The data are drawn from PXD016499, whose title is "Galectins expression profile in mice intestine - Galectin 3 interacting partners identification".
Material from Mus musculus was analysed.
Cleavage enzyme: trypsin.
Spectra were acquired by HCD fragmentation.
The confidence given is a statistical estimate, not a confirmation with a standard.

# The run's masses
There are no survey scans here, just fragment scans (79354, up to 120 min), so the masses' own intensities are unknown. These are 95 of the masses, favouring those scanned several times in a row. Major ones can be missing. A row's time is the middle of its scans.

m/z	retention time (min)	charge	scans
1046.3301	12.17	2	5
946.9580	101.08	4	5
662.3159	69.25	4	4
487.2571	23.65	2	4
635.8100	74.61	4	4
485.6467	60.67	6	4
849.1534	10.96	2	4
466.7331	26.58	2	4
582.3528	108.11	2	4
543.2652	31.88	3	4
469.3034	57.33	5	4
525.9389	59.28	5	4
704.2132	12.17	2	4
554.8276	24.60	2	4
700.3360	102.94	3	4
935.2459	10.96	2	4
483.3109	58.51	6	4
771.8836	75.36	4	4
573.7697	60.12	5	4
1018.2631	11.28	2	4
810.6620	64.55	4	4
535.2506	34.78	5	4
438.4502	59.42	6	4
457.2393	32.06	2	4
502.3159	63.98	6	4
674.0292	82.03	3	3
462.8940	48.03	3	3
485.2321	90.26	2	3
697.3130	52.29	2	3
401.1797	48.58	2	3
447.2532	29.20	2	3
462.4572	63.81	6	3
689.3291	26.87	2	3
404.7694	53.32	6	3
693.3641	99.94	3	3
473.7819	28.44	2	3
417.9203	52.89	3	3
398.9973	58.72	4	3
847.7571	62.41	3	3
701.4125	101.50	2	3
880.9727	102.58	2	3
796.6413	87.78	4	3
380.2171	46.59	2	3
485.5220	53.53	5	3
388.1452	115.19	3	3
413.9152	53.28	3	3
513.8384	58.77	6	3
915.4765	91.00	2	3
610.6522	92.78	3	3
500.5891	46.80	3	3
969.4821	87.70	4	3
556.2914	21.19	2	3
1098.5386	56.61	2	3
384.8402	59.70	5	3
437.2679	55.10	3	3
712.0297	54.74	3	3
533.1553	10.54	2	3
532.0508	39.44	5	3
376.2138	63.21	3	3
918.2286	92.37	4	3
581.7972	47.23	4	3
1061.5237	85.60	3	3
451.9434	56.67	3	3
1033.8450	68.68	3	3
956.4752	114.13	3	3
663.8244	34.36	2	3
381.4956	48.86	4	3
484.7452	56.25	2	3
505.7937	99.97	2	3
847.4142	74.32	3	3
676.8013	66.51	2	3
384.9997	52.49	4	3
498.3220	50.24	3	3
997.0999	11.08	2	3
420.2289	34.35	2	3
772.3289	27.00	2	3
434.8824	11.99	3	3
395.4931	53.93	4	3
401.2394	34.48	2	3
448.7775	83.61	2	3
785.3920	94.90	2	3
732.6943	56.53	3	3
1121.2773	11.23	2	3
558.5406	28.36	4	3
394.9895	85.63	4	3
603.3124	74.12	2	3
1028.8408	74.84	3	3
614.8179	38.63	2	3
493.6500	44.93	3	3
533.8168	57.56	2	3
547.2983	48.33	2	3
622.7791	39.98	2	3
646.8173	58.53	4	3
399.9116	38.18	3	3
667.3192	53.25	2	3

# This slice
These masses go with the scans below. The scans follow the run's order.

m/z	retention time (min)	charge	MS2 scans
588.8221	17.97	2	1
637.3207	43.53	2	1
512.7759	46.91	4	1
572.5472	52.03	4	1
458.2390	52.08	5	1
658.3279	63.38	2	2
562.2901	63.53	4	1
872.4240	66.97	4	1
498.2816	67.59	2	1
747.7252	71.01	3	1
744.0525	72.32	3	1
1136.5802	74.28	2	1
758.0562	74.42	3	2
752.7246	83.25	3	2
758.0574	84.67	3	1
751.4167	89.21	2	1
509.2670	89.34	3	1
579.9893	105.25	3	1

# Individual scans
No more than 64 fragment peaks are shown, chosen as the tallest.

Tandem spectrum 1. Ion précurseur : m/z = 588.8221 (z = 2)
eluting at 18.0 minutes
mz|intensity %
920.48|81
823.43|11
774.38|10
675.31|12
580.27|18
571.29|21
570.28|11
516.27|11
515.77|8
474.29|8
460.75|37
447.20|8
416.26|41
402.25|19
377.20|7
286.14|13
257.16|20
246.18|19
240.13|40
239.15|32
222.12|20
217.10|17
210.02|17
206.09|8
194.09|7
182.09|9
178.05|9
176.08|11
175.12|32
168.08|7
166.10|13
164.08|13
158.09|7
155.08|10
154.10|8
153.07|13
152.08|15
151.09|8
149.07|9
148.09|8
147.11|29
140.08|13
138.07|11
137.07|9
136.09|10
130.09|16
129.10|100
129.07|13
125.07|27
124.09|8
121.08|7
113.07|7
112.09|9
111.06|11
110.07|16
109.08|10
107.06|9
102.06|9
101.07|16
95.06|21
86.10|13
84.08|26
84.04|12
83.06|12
Labelled peaks: {"147.11": "y1", "246.18": "y2", "474.29": "y4", "823.43": "y7", "920.48": "y8", "460.75": "y8++", "257.16": "b2", "515.77": "b9++", "129.10": "y1-H2O", "130.09": "y1-NH3", "516.27": "y9-NH3++", "239.15": "b2-H2O", "240.13": "b2-NH3", "447.20": "int. PPHD", "675.31": "int. PPHDVE", "84.04": "Imm-E-H2O", "84.08": "Imm-K-NH3", "101.07": "Imm-Q", "102.06": "Imm-E", "110.07": "Imm-H"}
Matches: {"KQPPHDVEVK": 0.99}

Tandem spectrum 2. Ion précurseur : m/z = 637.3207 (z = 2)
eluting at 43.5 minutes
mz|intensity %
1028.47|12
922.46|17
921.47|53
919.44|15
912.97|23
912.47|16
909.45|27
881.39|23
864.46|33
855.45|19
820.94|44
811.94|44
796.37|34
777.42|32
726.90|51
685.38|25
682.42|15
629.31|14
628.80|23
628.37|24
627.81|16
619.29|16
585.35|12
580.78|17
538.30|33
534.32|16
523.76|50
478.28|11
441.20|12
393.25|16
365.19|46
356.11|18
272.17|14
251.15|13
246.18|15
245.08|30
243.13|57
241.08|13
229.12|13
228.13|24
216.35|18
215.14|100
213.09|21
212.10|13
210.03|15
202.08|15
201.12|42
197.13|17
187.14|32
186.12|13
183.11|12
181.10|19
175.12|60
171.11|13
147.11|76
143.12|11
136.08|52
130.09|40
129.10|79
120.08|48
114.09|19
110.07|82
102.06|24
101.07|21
Labelled peaks: {"147.11": "y1", "246.18": "y2", "393.25": "y3", "796.37": "y7", "909.45": "y8", "523.76": "y9++", "580.78": "y10++", "228.13": "b2", "365.19": "b3", "478.28": "b4", "881.39": "b8", "441.20": "b8++", "1028.47": "b9", "129.10": "y1-H2O", "130.09": "y1-NH3", "110.07": "Imm-H", "120.08": "Imm-F"}
Matches: {"LNHLC[+57.0215]GADFVK": 0.99}

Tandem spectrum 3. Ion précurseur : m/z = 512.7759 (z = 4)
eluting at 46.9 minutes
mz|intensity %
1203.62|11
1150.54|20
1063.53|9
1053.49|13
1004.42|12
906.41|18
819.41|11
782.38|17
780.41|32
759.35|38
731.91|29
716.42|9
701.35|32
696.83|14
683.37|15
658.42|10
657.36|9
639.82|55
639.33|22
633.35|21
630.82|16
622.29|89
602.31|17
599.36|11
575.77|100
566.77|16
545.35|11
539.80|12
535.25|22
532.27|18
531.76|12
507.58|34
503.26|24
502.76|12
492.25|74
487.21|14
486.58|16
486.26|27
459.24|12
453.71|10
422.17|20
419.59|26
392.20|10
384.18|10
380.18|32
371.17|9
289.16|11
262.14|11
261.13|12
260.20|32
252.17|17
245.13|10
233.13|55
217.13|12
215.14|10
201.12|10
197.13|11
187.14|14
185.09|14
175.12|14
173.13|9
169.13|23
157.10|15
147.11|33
Labelled peaks: {"147.11": "y1", "260.20": "y2", "539.80": "y9++", "683.37": "y12++", "731.91": "y13++", "185.09": "b2", "487.21": "b5", "157.10": "a2"}
Matches: {"SPSSQVPTSVHELRPADIK": 0.90}
Further peaks fit a co-eluting peptide: M[+15.9949]IKPFFHSLC[+57.0215]DK/3 at m/z 513.59, with b2 261.13, y2 262.14, y3 422.17, y4 535.25, y5 622.29, y6 759.35, b6 780.41, y7 906.41, y8 1053.49, y9 1150.54

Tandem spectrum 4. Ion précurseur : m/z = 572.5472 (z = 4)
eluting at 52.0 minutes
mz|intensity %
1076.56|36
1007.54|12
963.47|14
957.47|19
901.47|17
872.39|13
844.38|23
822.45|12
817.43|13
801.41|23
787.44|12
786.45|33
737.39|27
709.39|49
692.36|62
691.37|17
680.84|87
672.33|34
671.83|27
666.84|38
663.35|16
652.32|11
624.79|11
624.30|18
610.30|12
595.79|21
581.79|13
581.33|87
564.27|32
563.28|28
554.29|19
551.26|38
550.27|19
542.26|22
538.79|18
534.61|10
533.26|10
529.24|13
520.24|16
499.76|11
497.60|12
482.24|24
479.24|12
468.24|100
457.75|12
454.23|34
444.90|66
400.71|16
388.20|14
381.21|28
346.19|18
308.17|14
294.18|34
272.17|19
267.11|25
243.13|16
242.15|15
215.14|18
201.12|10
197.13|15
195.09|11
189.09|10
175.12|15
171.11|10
Labelled peaks: no assignments
Matches: unidentified

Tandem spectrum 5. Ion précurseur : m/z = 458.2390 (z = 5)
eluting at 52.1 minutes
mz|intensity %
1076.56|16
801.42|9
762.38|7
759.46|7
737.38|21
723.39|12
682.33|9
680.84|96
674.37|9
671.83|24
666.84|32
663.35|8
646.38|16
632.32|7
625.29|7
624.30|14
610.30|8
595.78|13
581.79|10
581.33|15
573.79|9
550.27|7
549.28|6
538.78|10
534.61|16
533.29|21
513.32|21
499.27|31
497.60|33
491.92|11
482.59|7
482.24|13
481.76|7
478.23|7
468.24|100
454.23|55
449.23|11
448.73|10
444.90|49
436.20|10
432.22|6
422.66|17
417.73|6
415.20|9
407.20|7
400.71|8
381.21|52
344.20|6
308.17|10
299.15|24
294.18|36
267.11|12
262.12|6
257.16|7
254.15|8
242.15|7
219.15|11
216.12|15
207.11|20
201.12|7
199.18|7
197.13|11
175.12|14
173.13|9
Labelled peaks: no assignments
Matches: none found

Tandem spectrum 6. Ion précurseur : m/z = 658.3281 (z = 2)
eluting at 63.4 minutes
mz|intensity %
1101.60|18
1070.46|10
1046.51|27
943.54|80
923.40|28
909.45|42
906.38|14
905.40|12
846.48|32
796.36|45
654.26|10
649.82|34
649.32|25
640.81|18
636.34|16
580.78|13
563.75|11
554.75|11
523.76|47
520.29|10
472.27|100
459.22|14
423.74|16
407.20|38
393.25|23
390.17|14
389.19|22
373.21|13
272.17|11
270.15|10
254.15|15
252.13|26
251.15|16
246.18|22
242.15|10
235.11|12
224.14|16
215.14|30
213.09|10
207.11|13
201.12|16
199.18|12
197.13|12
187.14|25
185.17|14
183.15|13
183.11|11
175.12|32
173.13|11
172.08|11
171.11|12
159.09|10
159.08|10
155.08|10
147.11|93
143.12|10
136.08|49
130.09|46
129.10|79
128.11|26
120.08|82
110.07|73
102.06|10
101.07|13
Compared with scan 2, the neutral mass is about 42.01 Da heavier. The peaks in common include scan 2's y1, y2, y3, y7, y8, y9++ and y10++. Shifted by that mass: that scan's b2 to 270.15, b3 to 407.20, b4 to 520.29, b8 to 923.40, b9 to 1070.46.
Labelled peaks: {"147.11": "y1", "246.18": "y2", "393.25": "y3", "636.34": "y6", "796.36": "y7", "909.45": "y8", "1046.51": "y9", "523.76": "y9++", "580.78": "y10++", "270.15": "b2", "407.20": "b3", "520.29": "b4", "923.40": "b8", "1070.46": "b9", "129.10": "y1-H2O", "130.09": "y1-NH3", "252.13": "b2-H2O", "389.19": "b3-H2O", "390.17": "b3-NH3", "905.40": "b8-H2O", "906.38": "b8-NH3", "128.11": "a1", "242.15": "a2", "649.32": "prec-H2O++", "649.82": "prec-NH3++", "251.15": "int. HL", "110.07": "Imm-H", "120.08": "Imm-F"}
Matches: {"[+42.0106]-LNHLC[+57.0215]GADFVK": 0.75, "something unlisted": 0.25}

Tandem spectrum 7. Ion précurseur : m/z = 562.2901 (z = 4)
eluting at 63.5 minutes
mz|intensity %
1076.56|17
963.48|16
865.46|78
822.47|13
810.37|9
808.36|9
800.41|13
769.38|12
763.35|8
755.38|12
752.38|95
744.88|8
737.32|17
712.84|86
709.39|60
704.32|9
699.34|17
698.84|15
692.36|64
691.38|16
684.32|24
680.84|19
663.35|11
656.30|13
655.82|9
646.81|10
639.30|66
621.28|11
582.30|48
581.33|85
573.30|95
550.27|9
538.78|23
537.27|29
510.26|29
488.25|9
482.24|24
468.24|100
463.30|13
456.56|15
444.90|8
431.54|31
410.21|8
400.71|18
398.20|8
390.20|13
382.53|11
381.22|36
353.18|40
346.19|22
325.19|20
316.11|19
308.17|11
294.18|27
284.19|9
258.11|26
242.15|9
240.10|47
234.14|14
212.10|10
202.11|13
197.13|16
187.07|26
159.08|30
Labelled peaks: {"294.18": "y2", "381.22": "y3", "468.24": "y4", "581.33": "y5", "709.39": "y6", "822.47": "y7", "308.17": "b3", "550.27": "b5", "663.35": "b6", "800.41": "b7", "400.71": "b7++", "963.48": "b8", "482.24": "b8++", "1076.56": "b9", "538.78": "b9++", "582.30": "b10++", "655.82": "b11++", "684.32": "b12++", "456.56": "b12+++", "712.84": "b13++", "769.38": "b14++", "691.38": "y6-H2O", "692.36": "y6-NH3", "346.19": "y6-H2O++", "573.30": "b10-H2O++", "646.81": "b11-H2O++", "704.32": "b13-NH3++", "242.15": "int. QL"}
Matches: {"LGHNQLHYLSM[+15.9949]GGLQISSFK": 0.99}

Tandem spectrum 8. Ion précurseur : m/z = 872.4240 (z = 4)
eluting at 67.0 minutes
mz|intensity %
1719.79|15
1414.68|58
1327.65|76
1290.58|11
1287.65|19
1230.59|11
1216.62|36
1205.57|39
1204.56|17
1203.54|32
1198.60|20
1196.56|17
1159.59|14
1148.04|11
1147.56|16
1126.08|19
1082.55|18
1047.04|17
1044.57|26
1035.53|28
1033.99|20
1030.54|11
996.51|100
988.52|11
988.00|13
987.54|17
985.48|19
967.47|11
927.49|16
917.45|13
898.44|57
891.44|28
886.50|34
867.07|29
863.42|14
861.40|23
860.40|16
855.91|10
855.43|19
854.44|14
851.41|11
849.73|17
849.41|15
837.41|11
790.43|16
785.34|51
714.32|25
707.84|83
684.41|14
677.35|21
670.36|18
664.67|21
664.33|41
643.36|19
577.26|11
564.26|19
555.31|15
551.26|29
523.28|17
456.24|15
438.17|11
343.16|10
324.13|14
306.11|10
Labelled peaks: {"564.26": "y6", "677.35": "y7", "790.43": "y8", "927.49": "y9", "1230.59": "y12", "1327.65": "y13", "664.33": "y13++", "1414.68": "y14", "707.84": "y14++", "898.44": "b9-H2O", "891.44": "b17-H2O++", "343.16": "int. DGGI", "438.17": "int. AH[+57.0215]DG"}
Matches: {"VC[+57.0215]ALGESKAH[+57.0215]DGGIYAISWSPDSTHLLSASGDK": 0.10, "VC[+57.0215]ALGESKAHD[+57.0215]GGIYAISWSPDSTHLLSASGDK": 0.10, "VC[+57.0215]ALGE[+57.0215]SKAHDGGIYAISWSPDSTHLLSASGDK": 0.05, "[+57.0215]-VC[+57.0215]ALGESKAHDGGIYAISWSPDSTHLLSASGDK": 0.05, "something unlisted": 0.70}

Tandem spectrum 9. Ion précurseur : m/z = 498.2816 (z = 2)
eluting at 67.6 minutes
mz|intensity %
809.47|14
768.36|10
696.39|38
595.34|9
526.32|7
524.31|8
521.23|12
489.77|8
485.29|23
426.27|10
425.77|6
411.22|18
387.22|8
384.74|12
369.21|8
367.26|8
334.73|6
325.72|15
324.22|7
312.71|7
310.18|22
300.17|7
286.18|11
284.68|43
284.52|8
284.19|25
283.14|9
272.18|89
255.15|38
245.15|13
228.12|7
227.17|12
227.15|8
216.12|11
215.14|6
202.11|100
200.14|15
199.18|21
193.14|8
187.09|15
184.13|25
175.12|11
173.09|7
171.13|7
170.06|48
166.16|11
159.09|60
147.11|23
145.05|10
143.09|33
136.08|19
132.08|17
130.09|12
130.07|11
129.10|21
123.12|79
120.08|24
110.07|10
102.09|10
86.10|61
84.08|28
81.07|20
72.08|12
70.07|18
Labelled peaks: {"147.11": "y1", "310.18": "y2", "411.22": "y3", "524.31": "y4", "595.34": "y5", "696.39": "y6", "809.47": "y7", "300.17": "b2", "129.10": "y1-H2O", "130.09": "y1-NH3", "272.18": "a2", "489.77": "prec-NH3++", "286.18": "int. ITA", "387.22": "int. TALT", "84.08": "Imm-K-NH3", "86.10": "Imm-L/I", "136.08": "Imm-Y", "159.09": "Imm-W"}
Matches: {"WITALTYK": 0.99}

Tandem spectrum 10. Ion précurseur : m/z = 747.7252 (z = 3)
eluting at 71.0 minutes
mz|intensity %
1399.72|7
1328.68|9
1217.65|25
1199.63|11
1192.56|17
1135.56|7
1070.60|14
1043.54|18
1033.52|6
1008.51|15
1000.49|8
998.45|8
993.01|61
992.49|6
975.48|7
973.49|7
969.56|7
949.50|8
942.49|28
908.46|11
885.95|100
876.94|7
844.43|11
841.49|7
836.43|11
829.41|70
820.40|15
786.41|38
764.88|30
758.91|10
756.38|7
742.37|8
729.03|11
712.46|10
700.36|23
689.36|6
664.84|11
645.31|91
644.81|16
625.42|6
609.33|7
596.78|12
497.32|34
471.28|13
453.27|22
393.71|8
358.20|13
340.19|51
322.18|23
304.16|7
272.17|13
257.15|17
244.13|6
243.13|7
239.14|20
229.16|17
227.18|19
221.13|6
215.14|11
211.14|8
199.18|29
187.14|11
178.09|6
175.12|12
Labelled peaks: {"175.12": "y1", "272.17": "y2", "497.32": "y4", "625.42": "y5", "841.49": "y7", "1070.60": "y9", "1199.63": "y10", "1328.68": "y11", "664.84": "y11++", "1399.72": "y12", "700.36": "y12++", "764.88": "y13++", "829.41": "y14++", "885.95": "y15++", "942.49": "y16++", "993.01": "y17++", "1043.54": "y18++", "257.15": "b2", "358.20": "b3", "471.28": "b4", "820.40": "y14-H2O++", "876.94": "y15-H2O++", "239.14": "b2-H2O", "340.19": "b3-H2O", "453.27": "b4-H2O", "229.16": "a2", "187.14": "int. TI-CO", "199.18": "int. II-CO", "215.14": "int. TI", "227.18": "int. II", "243.13": "int. IE"}
Matches: {"[+42.0106]-LTTIIEEAEETQESKPKPR": 0.85, "something unlisted": 0.15}

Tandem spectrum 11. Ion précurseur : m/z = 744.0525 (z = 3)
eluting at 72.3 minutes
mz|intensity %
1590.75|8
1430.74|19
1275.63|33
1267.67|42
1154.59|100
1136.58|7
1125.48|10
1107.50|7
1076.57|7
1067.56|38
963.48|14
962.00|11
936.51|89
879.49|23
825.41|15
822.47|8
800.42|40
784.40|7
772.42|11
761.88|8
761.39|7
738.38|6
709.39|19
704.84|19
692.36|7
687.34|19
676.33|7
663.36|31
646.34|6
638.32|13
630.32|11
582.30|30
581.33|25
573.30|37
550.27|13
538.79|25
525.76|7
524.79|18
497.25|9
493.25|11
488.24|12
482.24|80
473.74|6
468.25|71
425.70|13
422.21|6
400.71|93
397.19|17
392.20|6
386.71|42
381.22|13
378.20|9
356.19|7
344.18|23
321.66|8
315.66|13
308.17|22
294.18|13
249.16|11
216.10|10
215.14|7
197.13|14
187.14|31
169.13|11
Compared with scan 7, the neutral mass is about 16.00 Da lighter. Shared peaks include scan 7's b9++, b10++, y2, y3, y4, y5, y6 and y7. Shifted by that mass, divided by the ion's charge: scan 7's b12++ to 676.33, b13++ to 704.84, b14++ to 761.39.
Labelled peaks: {"294.18": "y2", "381.22": "y3", "468.25": "y4", "581.33": "y5", "709.39": "y6", "822.47": "y7", "879.49": "y8", "936.51": "y9", "1067.56": "y10", "1154.59": "y11", "1267.67": "y12", "1430.74": "y13", "784.40": "y14++", "962.00": "y17++", "308.17": "b3", "422.21": "b4", "550.27": "b5", "663.36": "b6", "800.42": "b7", "400.71": "b7++", "963.48": "b8", "482.24": "b8++", "1076.57": "b9", "538.79": "b9++", "582.30": "b10++", "676.33": "b12++", "704.84": "b13++", "761.39": "b14++", "825.41": "b15++", "692.36": "y6-NH3", "1136.58": "y11-H2O", "646.34": "b6-NH3", "392.20": "b7-NH3++", "573.30": "b10-H2O++", "772.42": "a7", "738.38": "prec-NH3+++", "356.19": "int. NQL", "493.25": "int. HNQL"}
Matches: {"LGHNQLHYLSMGGLQISSFK": 0.99}

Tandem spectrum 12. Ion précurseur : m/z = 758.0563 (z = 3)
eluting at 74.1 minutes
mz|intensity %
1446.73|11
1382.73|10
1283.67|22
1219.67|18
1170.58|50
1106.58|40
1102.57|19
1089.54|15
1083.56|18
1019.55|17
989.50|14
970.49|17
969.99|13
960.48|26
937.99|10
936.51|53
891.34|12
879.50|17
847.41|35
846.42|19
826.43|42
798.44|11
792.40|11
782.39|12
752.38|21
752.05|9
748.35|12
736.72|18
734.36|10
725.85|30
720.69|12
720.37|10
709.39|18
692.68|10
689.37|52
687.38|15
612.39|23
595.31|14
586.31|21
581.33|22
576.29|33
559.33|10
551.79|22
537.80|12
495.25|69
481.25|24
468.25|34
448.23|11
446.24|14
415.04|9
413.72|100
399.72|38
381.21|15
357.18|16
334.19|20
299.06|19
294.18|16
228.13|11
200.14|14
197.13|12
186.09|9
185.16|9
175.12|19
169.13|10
Relative to scan 7, the neutral mass is about 26.02 Da heavier. Shared peaks include that scan's y2, y3, y4, y5 and y6. Shifted by that mass, divided by the ion's charge: that scan's b3 to 334.19, b5 to 576.29, b6 to 689.37, b7 to 826.43, b7++ to 413.72.
Labelled peaks: {"294.18": "y2", "381.21": "y3", "468.25": "y4", "581.33": "y5", "709.39": "y6", "879.50": "y8", "936.51": "y9", "1083.56": "y10", "1170.58": "y11", "1283.67": "y12", "1446.73": "y13", "792.40": "y14++", "969.99": "y17++", "692.68": "y18+++", "197.13": "b2", "334.19": "b3", "448.23": "b4", "576.29": "b5", "689.37": "b6", "826.43": "b7", "413.72": "b7++", "989.50": "b8", "495.25": "b8++", "551.79": "b9++", "595.31": "b10++", "725.85": "b13++", "782.39": "b14++", "846.42": "b15++", "1019.55": "y10-CH4SO", "1106.58": "y11-CH4SO", "1219.67": "y12-CH4SO", "1382.73": "y13-CH4SO", "937.99": "y17-CH4SO++", "586.31": "b10-H2O++", "169.13": "a2", "798.44": "a7", "736.72": "prec-CH4SO+++", "752.05": "prec-H2O+++", "752.38": "prec-NH3+++", "228.13": "int. GGL", "970.49": "y17++ isotope"}
Matches: {"[+26.0157]-LGHNQLHYLSM[+15.9949]GGLQISSFK": 0.80, "something unlisted": 0.20}

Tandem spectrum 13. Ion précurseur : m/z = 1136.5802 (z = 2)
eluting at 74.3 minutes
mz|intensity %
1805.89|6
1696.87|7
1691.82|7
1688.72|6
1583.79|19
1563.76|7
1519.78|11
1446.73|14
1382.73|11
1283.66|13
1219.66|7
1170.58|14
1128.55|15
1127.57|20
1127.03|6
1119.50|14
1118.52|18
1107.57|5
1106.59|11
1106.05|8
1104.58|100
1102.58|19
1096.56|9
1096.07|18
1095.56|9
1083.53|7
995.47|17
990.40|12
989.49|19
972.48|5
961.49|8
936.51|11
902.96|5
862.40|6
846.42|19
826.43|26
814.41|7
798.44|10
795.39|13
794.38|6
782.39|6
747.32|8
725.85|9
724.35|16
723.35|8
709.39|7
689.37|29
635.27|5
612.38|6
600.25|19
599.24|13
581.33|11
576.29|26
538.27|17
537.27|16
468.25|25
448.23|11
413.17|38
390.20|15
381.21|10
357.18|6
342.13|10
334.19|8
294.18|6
Compared with scan 7, the neutral mass is about 26.01 Da heavier. Shared peaks include scan 7's y2, y3, y4, y5 and y6. Shifted by that mass: that scan's b3 to 334.19, b5 to 576.29, b6 to 689.37, b7 to 826.43, b8 to 989.49.
Labelled peaks: {"294.18": "y2", "381.21": "y3", "468.25": "y4", "581.33": "y5", "709.39": "y6", "936.51": "y9", "1083.53": "y10", "1170.58": "y11", "1283.66": "y12", "1446.73": "y13", "1583.79": "y14", "1696.87": "y15", "334.19": "b3", "448.23": "b4", "576.29": "b5", "689.37": "b6", "826.43": "b7", "989.49": "b8", "1102.58": "b9", "725.85": "b13++", "1563.76": "b14", "782.39": "b14++", "1691.82": "b15", "846.42": "b15++", "902.96": "b16++", "1382.73": "y13-CH4SO", "961.49": "y17-NH3++", "972.48": "b8-NH3", "798.44": "a7", "1104.58": "prec-CH4SO++", "1127.57": "prec-H2O++"}
Matches: {"[+26.0157]-LGHNQLHYLSM[+15.9949]GGLQISSFK": 0.85, "something unlisted": 0.15}

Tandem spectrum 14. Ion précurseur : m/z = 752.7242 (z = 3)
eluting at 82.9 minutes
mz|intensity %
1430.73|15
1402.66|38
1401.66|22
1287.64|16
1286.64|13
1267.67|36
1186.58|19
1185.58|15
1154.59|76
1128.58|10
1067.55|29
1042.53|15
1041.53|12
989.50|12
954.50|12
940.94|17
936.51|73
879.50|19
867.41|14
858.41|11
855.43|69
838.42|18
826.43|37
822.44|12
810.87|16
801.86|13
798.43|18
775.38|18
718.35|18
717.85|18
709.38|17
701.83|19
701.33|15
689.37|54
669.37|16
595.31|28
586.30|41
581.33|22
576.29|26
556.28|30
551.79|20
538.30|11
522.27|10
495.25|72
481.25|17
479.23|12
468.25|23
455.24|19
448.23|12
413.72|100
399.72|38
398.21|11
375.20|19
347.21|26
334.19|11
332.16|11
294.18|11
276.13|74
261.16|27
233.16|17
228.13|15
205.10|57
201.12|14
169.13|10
Against scan 13, this peptide measures about 16.00 Da lighter. The peaks in common include that scan's b6, b7, b8, y2, y4, y5, y6 and y9. Moved by the same mass, divided by the ion's charge: scan 13's b13++ to 717.85, b15++ to 838.42, y10 to 1067.55, y11 to 1154.59, y12 to 1267.67.
Labelled peaks: {"294.18": "y2", "468.25": "y4", "581.33": "y5", "709.38": "y6", "879.50": "y8", "936.51": "y9", "1067.55": "y10", "1154.59": "y11", "1267.67": "y12", "1430.73": "y13", "334.19": "b3", "448.23": "b4", "576.29": "b5", "689.37": "b6", "826.43": "b7", "413.72": "b7++", "989.50": "b8", "495.25": "b8++", "551.79": "b9++", "595.31": "b10++", "717.85": "b13++", "838.42": "b15++", "586.30": "b10-H2O++", "169.13": "a2", "1128.58": "prec++", "201.12": "int. LS", "228.13": "int. GGL", "718.35": "b13++ isotope"}
Matches: {"[+26.0157]-LGHNQLHYLSMGGLQISSFK": 0.75, "something unlisted": 0.25}

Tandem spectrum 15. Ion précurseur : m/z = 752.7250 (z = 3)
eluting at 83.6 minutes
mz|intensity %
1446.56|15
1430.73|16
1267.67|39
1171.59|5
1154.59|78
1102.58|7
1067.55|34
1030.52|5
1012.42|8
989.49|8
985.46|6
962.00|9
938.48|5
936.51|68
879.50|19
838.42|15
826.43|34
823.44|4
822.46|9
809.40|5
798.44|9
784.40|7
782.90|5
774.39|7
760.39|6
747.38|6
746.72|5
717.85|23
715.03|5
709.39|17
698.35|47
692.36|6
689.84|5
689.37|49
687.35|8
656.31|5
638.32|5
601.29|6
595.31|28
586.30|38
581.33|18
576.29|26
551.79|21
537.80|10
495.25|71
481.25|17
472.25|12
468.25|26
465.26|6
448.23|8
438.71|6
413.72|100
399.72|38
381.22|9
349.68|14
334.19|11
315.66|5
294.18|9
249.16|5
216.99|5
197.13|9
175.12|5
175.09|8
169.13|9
Against scan 13, this peptide measures about 15.99 Da lighter. The peaks in common include scan 13's b8, b9, y2, y3, y4, y5, y6 and y9. Shifted by that mass, divided by the ion's charge: that scan's b13++ to 717.85, b14++ to 774.39, b15++ to 838.42, y10 to 1067.55, y11 to 1154.59.
Labelled peaks: {"294.18": "y2", "381.22": "y3", "468.25": "y4", "581.33": "y5", "709.39": "y6", "879.50": "y8", "936.51": "y9", "1067.55": "y10", "1154.59": "y11", "1267.67": "y12", "1430.73": "y13", "784.40": "y14++", "962.00": "y17++", "1030.52": "y18++", "687.35": "y18+++", "197.13": "b2", "334.19": "b3", "448.23": "b4", "576.29": "b5", "689.37": "b6", "826.43": "b7", "413.72": "b7++", "989.49": "b8", "495.25": "b8++", "1102.58": "b9", "551.79": "b9++", "595.31": "b10++", "717.85": "b13++", "774.39": "b14++", "838.42": "b15++", "938.48": "b17++", "692.36": "y6-NH3", "809.40": "b7-NH3", "1171.59": "b10-H2O", "586.30": "b10-H2O++", "169.13": "a2", "798.44": "a7", "746.72": "prec-H2O+++"}
Matches: {"[+26.0157]-LGHNQLHYLSMGGLQISSFK": 0.65, "something unlisted": 0.35}

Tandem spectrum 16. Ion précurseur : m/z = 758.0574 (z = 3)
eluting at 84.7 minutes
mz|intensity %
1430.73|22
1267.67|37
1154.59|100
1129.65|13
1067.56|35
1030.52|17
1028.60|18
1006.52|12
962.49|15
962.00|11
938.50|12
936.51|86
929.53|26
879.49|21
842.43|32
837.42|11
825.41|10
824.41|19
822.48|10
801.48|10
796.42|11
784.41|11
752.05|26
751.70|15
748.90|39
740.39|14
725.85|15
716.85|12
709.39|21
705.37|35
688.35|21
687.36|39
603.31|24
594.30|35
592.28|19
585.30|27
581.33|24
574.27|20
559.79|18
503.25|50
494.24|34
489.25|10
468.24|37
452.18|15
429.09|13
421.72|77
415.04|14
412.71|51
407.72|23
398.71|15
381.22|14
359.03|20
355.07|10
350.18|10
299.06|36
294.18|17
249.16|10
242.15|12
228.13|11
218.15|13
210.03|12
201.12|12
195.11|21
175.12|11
Relative to scan 11, the neutral mass is about 42.01 Da heavier. The peaks in common include scan 11's y8, y9, y10, y11, y12, y13, y14++ and y17++. Moved by the same mass, divided by the ion's charge: scan 11's b3 to 350.18, b5 to 592.28, b6 to 705.37, b7 to 842.43, b7++ to 421.72.
Labelled peaks: {"294.18": "y2", "381.22": "y3", "468.24": "y4", "581.33": "y5", "709.39": "y6", "822.48": "y7", "879.49": "y8", "936.51": "y9", "1067.56": "y10", "1154.59": "y11", "1267.67": "y12", "1430.73": "y13", "784.41": "y14++", "962.00": "y17++", "1030.52": "y18++", "350.18": "b3", "592.28": "b5", "705.37": "b6", "842.43": "b7", "421.72": "b7++", "503.25": "b8++", "559.79": "b9++", "603.31": "b10++", "725.85": "b13++", "195.11": "b2-H2O", "574.27": "b5-H2O", "687.36": "b6-H2O", "688.35": "b6-NH3", "824.41": "b7-H2O", "825.41": "b7-NH3", "412.71": "b7-H2O++", "494.24": "b8-H2O++", "594.30": "b10-H2O++", "716.85": "b13-H2O++", "837.42": "b15-H2O++", "752.05": "prec-H2O+++", "201.12": "int. LS", "228.13": "int. GGL", "242.15": "int. QL", "962.49": "y17++ isotope"}
Matches: {"[+42.0106]-LGHNQLHYLSMGGLQISSFK": 0.70, "something unlisted": 0.30}

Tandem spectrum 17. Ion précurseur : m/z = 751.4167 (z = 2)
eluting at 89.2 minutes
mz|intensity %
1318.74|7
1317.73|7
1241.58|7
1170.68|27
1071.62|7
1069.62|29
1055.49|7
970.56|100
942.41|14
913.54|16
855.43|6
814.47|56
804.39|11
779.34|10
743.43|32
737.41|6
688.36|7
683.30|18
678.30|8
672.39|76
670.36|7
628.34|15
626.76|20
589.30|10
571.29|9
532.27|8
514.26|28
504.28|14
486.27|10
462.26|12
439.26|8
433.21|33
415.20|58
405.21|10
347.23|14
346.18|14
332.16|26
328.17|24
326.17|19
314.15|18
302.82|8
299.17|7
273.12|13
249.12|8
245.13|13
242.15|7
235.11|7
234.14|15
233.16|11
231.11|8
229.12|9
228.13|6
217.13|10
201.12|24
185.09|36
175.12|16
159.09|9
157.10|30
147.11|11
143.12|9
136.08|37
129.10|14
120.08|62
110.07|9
Labelled peaks: {"147.11": "y1", "234.14": "y2", "347.23": "y3", "462.26": "y4", "672.39": "y6", "743.43": "y7", "814.47": "y8", "913.54": "y9", "970.56": "y10", "1069.62": "y11", "1170.68": "y12", "1317.73": "y13", "185.09": "b2", "332.16": "b3", "433.21": "b4", "532.27": "b5", "589.30": "b6", "688.36": "b7", "129.10": "y1-H2O", "314.15": "b3-H2O", "415.20": "b4-H2O", "514.26": "b5-H2O", "571.29": "b6-H2O", "670.36": "b7-H2O", "157.10": "a2", "405.21": "a4", "504.28": "a5", "201.12": "int. TV", "217.13": "int. PF-CO", "228.13": "int. GVA", "229.12": "int. LD", "231.11": "int. FT-H2O", "242.15": "int. VAA", "245.13": "int. PF", "249.12": "int. FT", "299.17": "int. GVAA", "326.17": "int. PLD", "328.17": "int. PFT-H2O", "346.18": "int. PFT", "439.26": "int. PLDL", "120.08": "Imm-F", "1318.74": "y13 isotope"}
Matches: {"SPFTVGVAAPLDLSK": 0.99}

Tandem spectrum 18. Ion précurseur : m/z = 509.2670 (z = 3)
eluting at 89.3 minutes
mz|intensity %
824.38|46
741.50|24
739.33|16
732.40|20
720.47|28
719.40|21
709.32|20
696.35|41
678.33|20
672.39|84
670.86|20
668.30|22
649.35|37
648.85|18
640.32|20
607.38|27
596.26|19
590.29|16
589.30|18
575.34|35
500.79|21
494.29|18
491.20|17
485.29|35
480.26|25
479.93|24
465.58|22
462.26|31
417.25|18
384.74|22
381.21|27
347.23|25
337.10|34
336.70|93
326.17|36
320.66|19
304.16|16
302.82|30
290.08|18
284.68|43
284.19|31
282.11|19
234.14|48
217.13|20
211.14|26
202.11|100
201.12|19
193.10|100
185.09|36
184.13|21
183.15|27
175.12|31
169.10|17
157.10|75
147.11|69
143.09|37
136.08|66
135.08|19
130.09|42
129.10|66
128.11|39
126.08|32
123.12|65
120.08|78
Labelled peaks: no assignments
Matches: no peptide assigned

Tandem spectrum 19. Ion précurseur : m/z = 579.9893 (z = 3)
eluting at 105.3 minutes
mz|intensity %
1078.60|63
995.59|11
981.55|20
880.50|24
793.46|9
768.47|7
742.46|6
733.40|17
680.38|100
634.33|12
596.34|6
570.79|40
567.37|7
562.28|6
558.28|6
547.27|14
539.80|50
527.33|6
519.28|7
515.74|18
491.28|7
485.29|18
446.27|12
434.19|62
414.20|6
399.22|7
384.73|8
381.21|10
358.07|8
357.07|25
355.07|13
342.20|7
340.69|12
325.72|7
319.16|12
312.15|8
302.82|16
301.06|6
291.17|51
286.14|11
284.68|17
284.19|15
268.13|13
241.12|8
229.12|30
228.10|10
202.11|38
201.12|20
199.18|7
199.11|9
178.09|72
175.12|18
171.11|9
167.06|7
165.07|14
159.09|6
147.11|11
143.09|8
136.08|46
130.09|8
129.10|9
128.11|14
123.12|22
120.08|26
Labelled peaks: {"175.12": "y1", "446.27": "y4", "680.38": "y6", "340.69": "y6++", "793.46": "y7", "880.50": "y8", "981.55": "y9", "491.28": "y9++", "1078.60": "y10", "539.80": "y10++", "596.34": "y11++", "319.16": "b2", "434.19": "b3", "547.27": "b4", "178.09": "a1", "291.17": "a2", "519.28": "a4", "171.11": "int. AV", "199.11": "int. PT", "201.12": "int. SL", "229.12": "int. ID", "268.13": "int. PTS-H2O", "286.14": "int. PTS", "342.20": "int. IDL", "399.22": "int. LPTS", "136.08": "Imm-Y"}
Matches: {"[+42.0106]-YIDLLPTSLPHAVTR": 0.85, "something unlisted": 0.15}

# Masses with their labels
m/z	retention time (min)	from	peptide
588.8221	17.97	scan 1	KQPPHDVEVK
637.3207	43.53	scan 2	LNHLC[+57.0215]GADFVK
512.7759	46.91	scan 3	SPSSQVPTSVHELRPADIK
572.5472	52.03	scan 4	no label
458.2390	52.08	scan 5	no label
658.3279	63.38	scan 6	[+42.0106]-LNHLC[+57.0215]GADFVK (uncertain)
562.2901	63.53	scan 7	LGHNQLHYLSM[+15.9949]GGLQISSFK
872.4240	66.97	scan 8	VC[+57.0215]ALGESKAH[+57.0215]DGGIYAISWSPDSTHLLSASGDK (only a guess)
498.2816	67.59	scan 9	WITALTYK
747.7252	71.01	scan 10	[+42.0106]-LTTIIEEAEETQESKPKPR
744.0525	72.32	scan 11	LGHNQLHYLSMGGLQISSFK
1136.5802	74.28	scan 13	[+26.0157]-LGHNQLHYLSM[+15.9949]GGLQISSFK
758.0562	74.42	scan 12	[+26.0157]-LGHNQLHYLSM[+15.9949]GGLQISSFK (uncertain)
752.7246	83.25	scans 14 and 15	[+26.0157]-LGHNQLHYLSMGGLQISSFK (uncertain)
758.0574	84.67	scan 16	[+42.0106]-LGHNQLHYLSMGGLQISSFK (uncertain)
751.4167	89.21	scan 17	SPFTVGVAAPLDLSK
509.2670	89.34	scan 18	no label
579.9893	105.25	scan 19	[+42.0106]-YIDLLPTSLPHAVTR